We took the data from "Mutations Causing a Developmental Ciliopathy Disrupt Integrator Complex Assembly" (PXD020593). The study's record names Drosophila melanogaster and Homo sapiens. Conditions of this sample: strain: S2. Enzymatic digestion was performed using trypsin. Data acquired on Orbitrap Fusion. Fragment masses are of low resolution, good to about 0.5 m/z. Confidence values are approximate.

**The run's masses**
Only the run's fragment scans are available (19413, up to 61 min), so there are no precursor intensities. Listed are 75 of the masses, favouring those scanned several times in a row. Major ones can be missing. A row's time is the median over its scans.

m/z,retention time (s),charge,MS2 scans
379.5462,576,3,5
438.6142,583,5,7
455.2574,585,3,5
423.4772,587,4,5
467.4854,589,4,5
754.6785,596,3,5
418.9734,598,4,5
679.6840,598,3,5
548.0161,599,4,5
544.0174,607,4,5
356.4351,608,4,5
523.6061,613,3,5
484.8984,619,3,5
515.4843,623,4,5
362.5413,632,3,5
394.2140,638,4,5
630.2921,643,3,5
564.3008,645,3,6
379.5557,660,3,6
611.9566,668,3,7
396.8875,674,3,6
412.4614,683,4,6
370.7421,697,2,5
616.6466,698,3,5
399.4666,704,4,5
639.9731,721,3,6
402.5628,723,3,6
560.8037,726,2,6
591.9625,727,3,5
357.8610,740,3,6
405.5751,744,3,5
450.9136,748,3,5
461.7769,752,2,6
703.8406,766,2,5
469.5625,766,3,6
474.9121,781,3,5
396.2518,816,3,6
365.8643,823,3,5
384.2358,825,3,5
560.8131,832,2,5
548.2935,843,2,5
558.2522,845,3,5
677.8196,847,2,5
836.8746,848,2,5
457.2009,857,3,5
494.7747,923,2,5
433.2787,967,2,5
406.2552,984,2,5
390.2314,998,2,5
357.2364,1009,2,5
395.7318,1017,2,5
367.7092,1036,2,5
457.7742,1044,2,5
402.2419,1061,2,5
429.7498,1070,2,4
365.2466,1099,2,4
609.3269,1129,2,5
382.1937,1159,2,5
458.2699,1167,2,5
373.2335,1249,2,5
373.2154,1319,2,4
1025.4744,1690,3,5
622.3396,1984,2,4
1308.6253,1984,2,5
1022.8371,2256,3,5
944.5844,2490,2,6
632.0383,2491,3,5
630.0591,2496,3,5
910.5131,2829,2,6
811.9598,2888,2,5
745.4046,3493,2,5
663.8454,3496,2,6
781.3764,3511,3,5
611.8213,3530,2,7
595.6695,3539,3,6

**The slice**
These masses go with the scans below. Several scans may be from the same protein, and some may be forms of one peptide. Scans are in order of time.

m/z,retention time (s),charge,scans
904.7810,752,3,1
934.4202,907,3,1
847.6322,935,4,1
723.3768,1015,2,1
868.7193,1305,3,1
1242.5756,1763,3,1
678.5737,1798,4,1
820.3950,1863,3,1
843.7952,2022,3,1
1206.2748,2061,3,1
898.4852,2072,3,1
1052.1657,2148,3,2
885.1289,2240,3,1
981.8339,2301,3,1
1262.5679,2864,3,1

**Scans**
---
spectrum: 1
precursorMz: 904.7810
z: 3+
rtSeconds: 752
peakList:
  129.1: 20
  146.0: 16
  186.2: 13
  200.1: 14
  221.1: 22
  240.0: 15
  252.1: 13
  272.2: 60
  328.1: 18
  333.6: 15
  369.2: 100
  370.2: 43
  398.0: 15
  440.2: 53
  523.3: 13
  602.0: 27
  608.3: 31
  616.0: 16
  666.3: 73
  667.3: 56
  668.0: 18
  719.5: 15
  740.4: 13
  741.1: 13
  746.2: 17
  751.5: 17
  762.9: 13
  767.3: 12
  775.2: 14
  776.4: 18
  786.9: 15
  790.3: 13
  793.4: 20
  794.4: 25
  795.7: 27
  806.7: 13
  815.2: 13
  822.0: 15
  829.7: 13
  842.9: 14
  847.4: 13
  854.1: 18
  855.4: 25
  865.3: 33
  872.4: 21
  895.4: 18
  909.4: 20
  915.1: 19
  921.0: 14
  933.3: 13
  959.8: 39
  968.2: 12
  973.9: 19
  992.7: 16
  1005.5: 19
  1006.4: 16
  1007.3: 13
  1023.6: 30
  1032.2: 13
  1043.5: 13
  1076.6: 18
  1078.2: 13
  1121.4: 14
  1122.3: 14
Possible sequences: not identified

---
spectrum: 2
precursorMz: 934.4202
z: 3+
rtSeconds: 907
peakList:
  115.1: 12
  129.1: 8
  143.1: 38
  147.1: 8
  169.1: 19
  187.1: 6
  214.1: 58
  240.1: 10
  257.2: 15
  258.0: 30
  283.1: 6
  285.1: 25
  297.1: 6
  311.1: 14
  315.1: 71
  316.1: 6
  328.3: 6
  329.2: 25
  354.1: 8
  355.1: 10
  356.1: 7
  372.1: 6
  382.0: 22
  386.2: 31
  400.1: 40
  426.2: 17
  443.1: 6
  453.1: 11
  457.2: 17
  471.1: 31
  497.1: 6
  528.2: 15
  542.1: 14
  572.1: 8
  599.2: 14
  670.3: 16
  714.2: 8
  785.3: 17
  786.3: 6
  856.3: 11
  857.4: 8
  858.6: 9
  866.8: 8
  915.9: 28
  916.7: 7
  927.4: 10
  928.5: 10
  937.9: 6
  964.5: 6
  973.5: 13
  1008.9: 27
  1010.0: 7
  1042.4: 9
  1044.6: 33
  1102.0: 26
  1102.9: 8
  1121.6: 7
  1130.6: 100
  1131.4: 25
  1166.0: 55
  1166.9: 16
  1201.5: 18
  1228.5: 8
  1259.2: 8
Possible sequences:
1. AAAADAAGDAADNGTSKDGEDAADAAAAAPAK, 99%
Source protein: Bacchus (Bacc, Q9VQF7)
Identified fragments: 115.1 is a2, 129.1 is y1-H2O, 143.1 is b2, 147.1 is y1, 214.1 is b3, 285.1 is b4, 297.1 is y3-H2O, 315.1 is y3, 372.1 is a5, 382.0 is b5-H2O, 386.2 is y4, 400.1 is b5, 443.1 is a6, 453.1 is b6-H2O, 457.2 is y5, 471.1 is b6, 528.2 is y6, 542.1 is b7, 599.2 is b8 or y7, 670.3 is y8, 714.2 is b9, 785.3 is b10 or y9, 856.3 is b11 or y10, 915.9 is y20++, 927.4 is y11, 937.9 is b21++, 973.5 is y21++ or b22++, 1008.9 is y22++ or b23++, 1042.4 is y12, 1044.6 is y23++, 1102.0 is b25++ or y24++, 1121.6 is y25-H2O++, 1130.6 is y25++, 1166.0 is y26++, 1201.5 is y27++, 1228.5 is y14, 1259.2 is y28++

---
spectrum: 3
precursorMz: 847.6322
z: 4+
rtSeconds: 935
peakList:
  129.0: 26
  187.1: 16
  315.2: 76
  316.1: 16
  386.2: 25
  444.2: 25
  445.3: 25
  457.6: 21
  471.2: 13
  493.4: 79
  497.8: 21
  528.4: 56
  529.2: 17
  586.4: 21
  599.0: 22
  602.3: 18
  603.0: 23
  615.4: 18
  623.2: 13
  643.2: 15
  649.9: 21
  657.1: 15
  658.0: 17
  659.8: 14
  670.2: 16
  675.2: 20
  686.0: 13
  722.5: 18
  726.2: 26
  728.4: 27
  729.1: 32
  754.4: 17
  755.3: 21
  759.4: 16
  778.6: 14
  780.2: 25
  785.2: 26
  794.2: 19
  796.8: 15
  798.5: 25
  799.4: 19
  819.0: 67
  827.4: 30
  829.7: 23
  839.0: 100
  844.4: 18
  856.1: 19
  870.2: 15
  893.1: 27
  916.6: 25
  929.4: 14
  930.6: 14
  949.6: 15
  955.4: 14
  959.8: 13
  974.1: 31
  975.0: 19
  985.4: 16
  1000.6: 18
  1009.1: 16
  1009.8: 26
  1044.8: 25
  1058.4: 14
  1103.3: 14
Compared with scan 2, the neutral mass is about 586.26 Da heavier. Recurring here: that scan's y3, y4, y6, y8 and y23++.
Possible sequences:
1. AAAEDKAAAADAAGDAADN(deam)GTSKDGEDAADAAAAAPAK, 75%
2. another sequence or form, 25%
Source protein: Bacchus (Bacc, Q9VQF7), if the peptide is right
Identified fragments: 129.0 is y1-H2O, 315.2 is y3, 386.2 is y4, 493.4 is b11++, 528.4 is y6, 529.2 is y6 iso1, 586.4 is b6 or y13++, 657.1 is b7, 670.2 is y8, 686.0 is b16++, 728.4 is b8, 827.4 is b19-H2O++, 916.6 is y20++, 974.1 is y21++, 985.4 is b11, 1044.8 is y23++

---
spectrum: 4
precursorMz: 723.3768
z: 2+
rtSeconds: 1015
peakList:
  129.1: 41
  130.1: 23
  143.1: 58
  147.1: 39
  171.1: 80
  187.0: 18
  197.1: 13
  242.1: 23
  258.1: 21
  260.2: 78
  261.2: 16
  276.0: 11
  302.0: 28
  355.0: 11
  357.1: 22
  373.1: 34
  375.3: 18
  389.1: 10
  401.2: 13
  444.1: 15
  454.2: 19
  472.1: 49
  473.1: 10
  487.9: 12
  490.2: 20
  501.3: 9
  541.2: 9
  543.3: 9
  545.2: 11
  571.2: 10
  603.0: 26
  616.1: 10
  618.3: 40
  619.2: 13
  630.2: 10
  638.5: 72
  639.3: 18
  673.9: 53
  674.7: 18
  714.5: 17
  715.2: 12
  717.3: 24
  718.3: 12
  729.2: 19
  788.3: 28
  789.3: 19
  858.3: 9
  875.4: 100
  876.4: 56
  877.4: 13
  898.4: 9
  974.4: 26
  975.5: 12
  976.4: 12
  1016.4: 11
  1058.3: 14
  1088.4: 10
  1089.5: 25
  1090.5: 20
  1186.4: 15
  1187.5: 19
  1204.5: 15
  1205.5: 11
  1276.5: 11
Possible sequences:
1. VAADDVSAVKDDLK, 99%
Source protein: Bacchus (Bacc, Q9VQF7)
Identified fragments: 129.1 is y1-H2O, 143.1 is a2, 147.1 is y1, 171.1 is b2, 242.1 is b3 or y2-H2O, 260.2 is y2, 357.1 is b4, 375.3 is y3, 444.1 is a5, 454.2 is b5-H2O, 472.1 is b5, 473.1 is b5 iso1, 487.9 is y9++, 490.2 is y4, 543.3 is a6, 545.2 is y10++, 571.2 is b6, 603.0 is y11++, 618.3 is y5, 619.2 is y5 iso1, 638.5 is y12++, 673.9 is y13++, 714.5 is parent-H2O++, 717.3 is y6, 718.3 is y6 iso1, 729.2 is b8, 788.3 is y7, 875.4 is y8, 876.4 is y8 iso1, 974.4 is y9, 975.5 is y9 iso1, 1089.5 is y10, 1090.5 is y10 iso1, 1186.4 is b12, 1187.5 is y11-NH3, 1204.5 is y11, 1205.5 is y11 iso1

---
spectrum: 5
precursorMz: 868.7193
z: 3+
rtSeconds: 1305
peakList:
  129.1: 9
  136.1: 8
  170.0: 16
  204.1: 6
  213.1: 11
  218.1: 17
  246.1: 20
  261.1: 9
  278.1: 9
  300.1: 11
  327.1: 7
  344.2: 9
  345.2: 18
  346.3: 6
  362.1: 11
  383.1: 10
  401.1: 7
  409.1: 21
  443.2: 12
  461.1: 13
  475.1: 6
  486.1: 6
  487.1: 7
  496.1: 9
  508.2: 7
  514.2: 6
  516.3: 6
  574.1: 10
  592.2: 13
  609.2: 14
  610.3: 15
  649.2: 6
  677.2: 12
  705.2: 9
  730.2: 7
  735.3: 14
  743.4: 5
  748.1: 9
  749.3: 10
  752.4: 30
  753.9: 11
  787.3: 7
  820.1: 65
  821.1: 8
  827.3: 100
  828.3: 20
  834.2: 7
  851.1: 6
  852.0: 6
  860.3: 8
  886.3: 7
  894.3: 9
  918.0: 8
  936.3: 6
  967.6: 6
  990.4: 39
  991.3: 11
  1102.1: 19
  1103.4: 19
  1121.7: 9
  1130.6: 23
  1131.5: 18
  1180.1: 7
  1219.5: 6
Possible sequences:
1. NMVGPGDVDEELEPEVKDEC(cam)NTK, 90%
Source protein: Splicing factor 45 (CG17540, Q6NL39)
Identified fragments: 129.1 is y1-H2O, 218.1 is a2, 246.1 is b2, 327.1 is b3-H2O, 344.2 is y3-H2O, 345.2 is b3, 362.1 is y3, 574.1 is y14+++, 610.3 is y10++, 735.3 is y19+++, 749.3 is y6-NH3, 752.4 is b8-H2O, 860.3 is y14++, 894.3 is y7, 918.0 is y15++, 967.6 is y16++, 1102.1 is y19++, 1121.7 is y20-H2O++ or b20++, 1130.6 is y20++, 1180.1 is y21++, 1219.5 is y10

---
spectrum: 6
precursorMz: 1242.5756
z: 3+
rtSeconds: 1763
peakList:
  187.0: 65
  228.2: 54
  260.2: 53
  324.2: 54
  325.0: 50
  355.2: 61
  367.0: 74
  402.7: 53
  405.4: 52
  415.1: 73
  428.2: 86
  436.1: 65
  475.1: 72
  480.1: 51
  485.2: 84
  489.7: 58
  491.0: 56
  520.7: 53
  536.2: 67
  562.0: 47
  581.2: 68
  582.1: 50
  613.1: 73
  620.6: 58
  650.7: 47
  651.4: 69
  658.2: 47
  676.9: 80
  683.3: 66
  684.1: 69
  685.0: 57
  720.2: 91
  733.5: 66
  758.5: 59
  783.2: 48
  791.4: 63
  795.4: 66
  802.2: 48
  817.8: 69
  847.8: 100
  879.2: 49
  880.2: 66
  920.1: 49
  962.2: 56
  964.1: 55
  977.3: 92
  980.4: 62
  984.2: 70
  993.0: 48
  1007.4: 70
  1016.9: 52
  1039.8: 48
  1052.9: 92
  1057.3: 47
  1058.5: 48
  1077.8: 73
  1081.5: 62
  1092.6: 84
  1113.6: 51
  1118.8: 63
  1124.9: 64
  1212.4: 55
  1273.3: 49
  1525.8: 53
Possible sequences:
1. QGGATIAPPPSLQEMSIDSGC(cam)EATNTMPYSASSVAAK via the M+1 peak, 45%
2. another sequence or form, 55%
Source protein: Splicing factor 45 (CG17540, Q6NL39), if the peptide is right
Identified fragments: 415.1 is b5, 475.1 is y5, 562.0 is y6, 720.2 is y8, 977.3 is b11, 980.4 is y10, 1212.4 is y12

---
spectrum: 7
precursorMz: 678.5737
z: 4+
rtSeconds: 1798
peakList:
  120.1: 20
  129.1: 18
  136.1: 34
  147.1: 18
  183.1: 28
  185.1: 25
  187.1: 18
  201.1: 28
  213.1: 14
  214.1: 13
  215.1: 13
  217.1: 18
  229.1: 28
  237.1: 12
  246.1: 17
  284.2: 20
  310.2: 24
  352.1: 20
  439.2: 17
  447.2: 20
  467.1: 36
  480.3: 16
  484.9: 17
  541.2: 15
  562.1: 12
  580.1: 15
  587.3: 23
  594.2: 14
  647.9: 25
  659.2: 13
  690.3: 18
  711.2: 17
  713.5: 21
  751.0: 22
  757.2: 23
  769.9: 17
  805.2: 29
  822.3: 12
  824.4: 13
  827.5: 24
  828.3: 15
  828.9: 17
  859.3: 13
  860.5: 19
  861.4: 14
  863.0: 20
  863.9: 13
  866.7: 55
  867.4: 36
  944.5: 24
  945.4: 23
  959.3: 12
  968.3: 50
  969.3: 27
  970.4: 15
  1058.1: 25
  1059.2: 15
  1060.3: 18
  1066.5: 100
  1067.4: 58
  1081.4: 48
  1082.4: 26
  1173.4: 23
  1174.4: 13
Possible sequences:
1. LDDVHPFYADLMNVLYDKDHYK, 99%
Source protein: Nucleolar GTP-binding protein 1 (Non1, Q9V411)
Identified fragments: 120.1 is Imm-F, 136.1 is Imm-Y, 147.1 is y1, 201.1 is a2, 229.1 is b2, 310.2 is y2, 447.2 is y3, 541.2 is y8++, 562.1 is y4, 580.1 is b5, 587.3 is b10++, 647.9 is y10++, 659.2 is b6-H2O, 690.3 is y5, 713.5 is y11++, 757.2 is b13-H2O++ or y18+++, 769.9 is y12++, 805.2 is y6, 824.4 is b7, 827.5 is y13++, 863.0 is y14++, 866.7 is y21+++, 944.5 is y15++, 959.3 is a8, 968.3 is y7, 1066.5 is y17++, 1081.4 is y8, 1082.4 is y8 iso1, 1173.4 is b10, 1174.4 is b10 iso1

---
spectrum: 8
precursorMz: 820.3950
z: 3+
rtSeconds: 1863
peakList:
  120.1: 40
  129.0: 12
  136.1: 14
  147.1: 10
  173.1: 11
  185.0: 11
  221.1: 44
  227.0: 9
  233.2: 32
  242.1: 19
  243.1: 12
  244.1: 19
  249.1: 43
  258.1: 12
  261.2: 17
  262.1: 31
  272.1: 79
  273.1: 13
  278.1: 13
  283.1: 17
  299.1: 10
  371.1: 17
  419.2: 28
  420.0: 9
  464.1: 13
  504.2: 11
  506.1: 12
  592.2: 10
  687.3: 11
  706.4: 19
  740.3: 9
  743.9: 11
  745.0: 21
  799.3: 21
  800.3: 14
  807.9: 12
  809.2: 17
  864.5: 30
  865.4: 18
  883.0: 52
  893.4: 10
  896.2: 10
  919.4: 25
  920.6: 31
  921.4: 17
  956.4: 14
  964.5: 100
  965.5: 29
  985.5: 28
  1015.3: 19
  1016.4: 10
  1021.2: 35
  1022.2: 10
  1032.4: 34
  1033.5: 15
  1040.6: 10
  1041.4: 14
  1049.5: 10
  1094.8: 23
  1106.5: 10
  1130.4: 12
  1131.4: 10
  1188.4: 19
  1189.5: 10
Possible sequences:
1. TFLQEIIQENIDGHDSIEDSR, 99%
Source protein: LD29573p (Rexo5, Q9VRX7)
Identified fragments: 120.1 is Imm-F, 221.1 is a2, 244.1 is y2-H2O, 249.1 is b2, 262.1 is y2, 506.1 is y4, 706.4 is y6, 743.9 is y13++, 807.9 is y14++, 864.5 is y15++, 920.6 is y16++ or b16++, 956.4 is b8-NH3, 985.5 is y17++, 1015.3 is y9, 1016.4 is y9 iso1, 1049.5 is y18++, 1106.5 is y19++, 1130.4 is y10, 1131.4 is y10 iso1

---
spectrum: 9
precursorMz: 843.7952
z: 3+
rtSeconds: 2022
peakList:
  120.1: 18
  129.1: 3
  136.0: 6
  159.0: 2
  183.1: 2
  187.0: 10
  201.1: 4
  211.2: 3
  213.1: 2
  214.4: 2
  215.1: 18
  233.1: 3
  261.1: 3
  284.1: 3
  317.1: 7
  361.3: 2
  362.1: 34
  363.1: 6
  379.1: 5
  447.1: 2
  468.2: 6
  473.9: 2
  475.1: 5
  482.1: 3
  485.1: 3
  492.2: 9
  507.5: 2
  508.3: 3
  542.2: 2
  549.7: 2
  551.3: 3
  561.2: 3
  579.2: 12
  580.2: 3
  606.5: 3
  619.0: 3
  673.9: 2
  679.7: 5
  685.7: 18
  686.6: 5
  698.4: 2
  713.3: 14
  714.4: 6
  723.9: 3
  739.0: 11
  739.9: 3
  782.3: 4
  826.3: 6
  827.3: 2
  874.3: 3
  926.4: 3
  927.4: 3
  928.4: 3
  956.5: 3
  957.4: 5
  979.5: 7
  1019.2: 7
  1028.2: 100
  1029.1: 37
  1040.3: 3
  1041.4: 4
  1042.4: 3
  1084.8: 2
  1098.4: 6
Possible sequences:
1. DVFLPPLALSPPAIGSQIGTSPSHK, 99%
Source protein: Splicing factor 45 (CG17540, Q6NL39)
Identified fragments: 120.1 is Imm-F, 187.0 is a2, 215.1 is b2, 284.1 is y2, 362.1 is b3, 363.1 is b3 iso1, 468.2 is y4, 475.1 is b4, 549.7 is y11++, 685.7 is y21+++, 713.3 is y7, 714.4 is y7 iso1, 739.0 is y15++, 826.3 is y8, 827.3 is y8 iso1, 1028.2 is y21++, 1098.4 is y11

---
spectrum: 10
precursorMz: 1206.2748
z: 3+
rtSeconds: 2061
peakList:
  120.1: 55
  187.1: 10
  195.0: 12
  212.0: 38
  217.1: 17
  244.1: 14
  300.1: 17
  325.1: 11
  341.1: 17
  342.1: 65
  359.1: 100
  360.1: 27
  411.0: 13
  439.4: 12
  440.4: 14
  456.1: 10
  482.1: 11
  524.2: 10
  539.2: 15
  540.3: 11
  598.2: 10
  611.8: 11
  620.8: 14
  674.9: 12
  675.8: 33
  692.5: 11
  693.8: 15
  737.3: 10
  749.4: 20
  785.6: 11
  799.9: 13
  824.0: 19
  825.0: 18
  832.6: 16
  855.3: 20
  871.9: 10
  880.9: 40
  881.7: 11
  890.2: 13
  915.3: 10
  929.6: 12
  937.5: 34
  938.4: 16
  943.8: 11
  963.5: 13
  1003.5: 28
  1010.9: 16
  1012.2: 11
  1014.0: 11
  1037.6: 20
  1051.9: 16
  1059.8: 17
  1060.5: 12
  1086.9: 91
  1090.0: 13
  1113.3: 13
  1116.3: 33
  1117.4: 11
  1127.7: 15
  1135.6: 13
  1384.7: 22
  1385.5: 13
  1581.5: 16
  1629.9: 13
Possible sequences:
1. NPFPPQYAAISEQHQPAELIPGFSTIEYTITR via the M+1 peak, 65%
2. another sequence or form, 35%
Source protein: Protein transport protein SEC23 (Sec23, A0A0B4K5Z8), if the peptide is right
Identified fragments: 120.1 is Imm-F, 195.0 is b2-NH3 or y3++, 212.0 is b2, 341.1 is b3-H2O or b6++, 342.1 is b3-NH3, 359.1 is b3, 360.1 is b3 iso1, 456.1 is b4, 749.4 is y13++, 915.3 is b8, 1003.5 is b18++, 1059.8 is b19++, 1086.9 is y19++ or y29+++, 1116.3 is b20++, 1135.6 is y30+++, 1384.7 is y12, 1385.5 is y12 iso1

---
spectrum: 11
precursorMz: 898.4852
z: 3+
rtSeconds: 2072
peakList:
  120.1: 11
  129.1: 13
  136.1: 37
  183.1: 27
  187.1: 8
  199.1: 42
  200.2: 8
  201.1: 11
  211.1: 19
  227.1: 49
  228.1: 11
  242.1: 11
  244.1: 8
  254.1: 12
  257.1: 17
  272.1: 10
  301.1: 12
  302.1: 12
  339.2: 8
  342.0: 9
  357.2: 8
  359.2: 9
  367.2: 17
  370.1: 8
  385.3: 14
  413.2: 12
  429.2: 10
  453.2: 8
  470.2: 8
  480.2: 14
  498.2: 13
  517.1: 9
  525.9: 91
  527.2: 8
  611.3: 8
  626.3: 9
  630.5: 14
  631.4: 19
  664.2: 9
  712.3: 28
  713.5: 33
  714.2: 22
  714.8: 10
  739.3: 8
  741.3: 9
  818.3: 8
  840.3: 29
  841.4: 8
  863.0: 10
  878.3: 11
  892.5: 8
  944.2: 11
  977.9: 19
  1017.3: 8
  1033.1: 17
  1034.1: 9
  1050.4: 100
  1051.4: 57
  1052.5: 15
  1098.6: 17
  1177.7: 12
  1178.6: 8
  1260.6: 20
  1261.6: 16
Possible sequences:
1. LLLSALQMVDEGYPIPLQGELHTR, 99%
Source protein: LD29573p (Rexo5, Q9VRX7)
Identified fragments: 136.1 is Imm-Y, 199.1 is a2, 227.1 is b2, 357.2 is y6++, 413.2 is y3, 470.2 is a5, 480.2 is b5-H2O, 498.2 is b5, 525.9 is y9++, 611.3 is b6, 712.3 is y6, 739.3 is b7, 741.3 is y13++, 840.3 is y7, 841.4 is y7 iso1, 863.0 is y15++, 892.5 is parent-H2O+++, 977.9 is y17++, 1050.4 is y9, 1051.4 is y9 iso1, 1098.6 is y19++, 1177.7 is y21++, 1260.6 is y11, 1261.6 is y11 iso1

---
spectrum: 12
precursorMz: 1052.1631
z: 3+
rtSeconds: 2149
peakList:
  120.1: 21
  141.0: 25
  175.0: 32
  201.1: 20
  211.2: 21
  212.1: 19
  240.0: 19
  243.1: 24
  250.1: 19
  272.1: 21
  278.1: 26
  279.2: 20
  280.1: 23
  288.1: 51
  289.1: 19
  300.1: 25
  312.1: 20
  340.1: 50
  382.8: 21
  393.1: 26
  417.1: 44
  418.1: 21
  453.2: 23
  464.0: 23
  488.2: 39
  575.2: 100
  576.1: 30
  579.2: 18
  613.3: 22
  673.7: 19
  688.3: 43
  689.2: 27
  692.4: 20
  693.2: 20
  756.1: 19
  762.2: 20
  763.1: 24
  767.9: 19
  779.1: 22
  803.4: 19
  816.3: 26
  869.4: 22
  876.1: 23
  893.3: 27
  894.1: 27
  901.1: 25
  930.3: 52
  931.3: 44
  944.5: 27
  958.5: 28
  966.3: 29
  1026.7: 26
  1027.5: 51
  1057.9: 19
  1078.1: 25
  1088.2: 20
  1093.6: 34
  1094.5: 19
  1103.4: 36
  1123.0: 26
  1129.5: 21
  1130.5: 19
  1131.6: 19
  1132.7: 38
Possible sequences:
1. NYDAGGDSLPLEIGSLSEDQYNQLSAELR, 99%
Source protein: LD29573p (Rexo5, Q9VRX7)
Identified fragments: 175.0 is y1, 250.1 is a2, 278.1 is b2, 288.1 is y2, 393.1 is b3, 417.1 is y3, 464.0 is b4, 488.2 is y4, 575.2 is y5, 576.1 is y5 iso1, 688.3 is y6, 693.2 is b7, 762.2 is b8-H2O, 763.1 is b8-NH3, 816.3 is y7, 893.3 is b9, 901.1 is b18-H2O++, 930.3 is y8, 958.5 is b19-H2O++, 1026.7 is y18++, 1093.6 is y9, 1094.5 is y9 iso1, 1103.4 is b11

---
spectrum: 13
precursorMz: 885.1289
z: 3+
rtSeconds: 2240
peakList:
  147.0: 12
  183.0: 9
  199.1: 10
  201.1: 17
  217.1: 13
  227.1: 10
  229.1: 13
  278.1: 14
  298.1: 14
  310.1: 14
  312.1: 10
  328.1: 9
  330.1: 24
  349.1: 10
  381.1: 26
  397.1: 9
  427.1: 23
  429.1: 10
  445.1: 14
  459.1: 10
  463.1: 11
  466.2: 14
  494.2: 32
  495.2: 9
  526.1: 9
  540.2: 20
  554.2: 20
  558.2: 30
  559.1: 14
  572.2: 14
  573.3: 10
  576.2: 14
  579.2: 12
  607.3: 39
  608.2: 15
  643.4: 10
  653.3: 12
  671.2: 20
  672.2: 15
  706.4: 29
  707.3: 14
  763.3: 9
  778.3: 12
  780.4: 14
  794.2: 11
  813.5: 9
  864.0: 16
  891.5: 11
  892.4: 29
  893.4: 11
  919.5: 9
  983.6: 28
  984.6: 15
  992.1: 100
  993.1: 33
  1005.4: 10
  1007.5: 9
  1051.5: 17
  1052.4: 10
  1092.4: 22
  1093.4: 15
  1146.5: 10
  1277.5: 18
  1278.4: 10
Possible sequences:
1. EVSELLPPDAILVGQSLNSDLNAMK, 99%
Source protein: LD29573p (Rexo5, Q9VRX7)
Identified fragments: 147.0 is y1, 201.1 is a2, 229.1 is b2, 278.1 is y2, 349.1 is y3, 427.1 is b4-H2O, 445.1 is b4, 463.1 is y4, 540.2 is b5-H2O, 558.2 is b5, 576.2 is y5, 653.3 is b6-H2O, 671.2 is b6, 778.3 is y7, 892.4 is y8, 893.4 is y8 iso1, 992.1 is y19++, 1005.4 is y9, 1051.5 is b10, 1052.4 is b10 iso1, 1092.4 is y10, 1093.4 is y10 iso1, 1146.5 is b11-H2O, 1277.5 is y12, 1278.4 is y12 iso1

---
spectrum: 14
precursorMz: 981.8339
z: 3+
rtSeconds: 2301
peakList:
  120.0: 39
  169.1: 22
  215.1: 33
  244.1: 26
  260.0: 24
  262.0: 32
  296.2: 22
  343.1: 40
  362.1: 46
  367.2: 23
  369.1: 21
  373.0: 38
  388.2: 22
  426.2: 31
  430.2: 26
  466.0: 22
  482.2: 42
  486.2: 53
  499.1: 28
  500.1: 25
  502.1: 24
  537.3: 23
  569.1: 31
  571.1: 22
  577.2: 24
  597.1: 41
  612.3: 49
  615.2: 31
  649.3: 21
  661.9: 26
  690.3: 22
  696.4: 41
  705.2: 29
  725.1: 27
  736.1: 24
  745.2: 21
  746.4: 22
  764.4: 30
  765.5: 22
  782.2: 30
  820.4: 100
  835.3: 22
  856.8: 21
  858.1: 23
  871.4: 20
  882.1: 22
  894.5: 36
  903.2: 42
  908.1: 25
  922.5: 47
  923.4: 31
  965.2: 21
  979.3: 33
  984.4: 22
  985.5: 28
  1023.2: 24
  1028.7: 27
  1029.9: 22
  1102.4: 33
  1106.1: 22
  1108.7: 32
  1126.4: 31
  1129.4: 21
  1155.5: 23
Possible sequences:
1. ELDSGLLC(cam)VIGFPAFAVDDAQLIHNTK, 90%
Source protein: Probable phosphorylase b kinase regulatory subunit alpha (CG7766, Q9W391)
Identified fragments: 120.0 is Imm-F, 215.1 is a2, 362.1 is y3, 499.1 is y4, 502.1 is b5, 612.3 is y5, 615.2 is b6, 820.4 is y15++, 922.5 is y17++, 979.3 is y18++, 1028.7 is y19++, 1108.7 is y20++

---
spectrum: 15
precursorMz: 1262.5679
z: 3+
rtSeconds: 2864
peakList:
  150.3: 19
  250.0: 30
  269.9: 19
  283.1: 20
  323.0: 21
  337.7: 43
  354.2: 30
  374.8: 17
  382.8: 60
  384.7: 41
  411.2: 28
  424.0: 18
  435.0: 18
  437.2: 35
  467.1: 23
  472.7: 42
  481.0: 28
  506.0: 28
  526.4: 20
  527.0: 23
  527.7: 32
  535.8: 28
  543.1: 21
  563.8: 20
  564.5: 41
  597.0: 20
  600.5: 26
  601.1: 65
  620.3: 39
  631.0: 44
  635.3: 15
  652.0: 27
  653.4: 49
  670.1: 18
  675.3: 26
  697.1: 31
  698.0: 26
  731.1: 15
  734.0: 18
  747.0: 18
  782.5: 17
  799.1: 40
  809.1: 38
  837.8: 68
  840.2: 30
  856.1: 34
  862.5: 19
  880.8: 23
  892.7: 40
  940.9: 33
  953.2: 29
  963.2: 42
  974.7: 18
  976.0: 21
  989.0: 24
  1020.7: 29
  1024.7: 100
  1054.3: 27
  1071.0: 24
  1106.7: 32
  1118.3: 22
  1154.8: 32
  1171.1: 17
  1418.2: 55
Possible sequences: not identified

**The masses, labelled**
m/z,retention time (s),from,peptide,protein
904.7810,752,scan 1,not assigned,-
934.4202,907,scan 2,AAAADAAGDAADNGTSKDGEDAADAAAAAPAK,Bacc
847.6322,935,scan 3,AAAEDKAAAADAAGDAADN(deam)GTSKDGEDAADAAAAAPAK (uncertain),"Bacc, if the peptide is right"
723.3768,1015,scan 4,VAADDVSAVKDDLK,Bacc
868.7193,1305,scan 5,NMVGPGDVDEELEPEVKDEC(cam)NTK,Splicing factor 45 (Q6NL39)
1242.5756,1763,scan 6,QGGATIAPPPSLQEMSIDSGC(cam)EATNTMPYSASSVAAK via the M+1 peak (only a guess),"Splicing factor 45 (Q6NL39), if the peptide is right"
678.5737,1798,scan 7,LDDVHPFYADLMNVLYDKDHYK,Non1
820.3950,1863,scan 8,TFLQEIIQENIDGHDSIEDSR,Rexo5
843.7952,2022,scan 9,DVFLPPLALSPPAIGSQIGTSPSHK,Splicing factor 45 (Q6NL39)
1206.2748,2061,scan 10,NPFPPQYAAISEQHQPAELIPGFSTIEYTITR via the M+1 peak (uncertain),"Sec23, if the peptide is right"
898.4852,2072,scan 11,LLLSALQMVDEGYPIPLQGELHTR,Rexo5
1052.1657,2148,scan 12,NYDAGGDSLPLEIGSLSEDQYNQLSAELR,Rexo5
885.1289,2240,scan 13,EVSELLPPDAILVGQSLNSDLNAMK,Rexo5
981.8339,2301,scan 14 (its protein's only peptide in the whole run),ELDSGLLC(cam)VIGFPAFAVDDAQLIHNTK,CG7766 (rests on one peptide)
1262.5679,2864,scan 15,not assigned,-

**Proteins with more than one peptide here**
- Scans 2 and 4: 2 peptides of Bacchus (Bacc, Q9VQF7). These scans cover residues 18-31 and 40-71 of its 152 residues. Scan 3 may belong here too.
- Scans 5 and 9: 2 peptides of Splicing factor 45 (CG17540, Q6NL39). These scans cover residues 215-239 and 275-297 of its 363 residues. Scan 6 may belong here too.
- Scans 8, 11, 12 and 13: 4 peptides of LD29573p (Rexo5, Q9VRX7). These scans cover residues 106-134, 313-336, 425-449 and 480-500 of its 681 residues.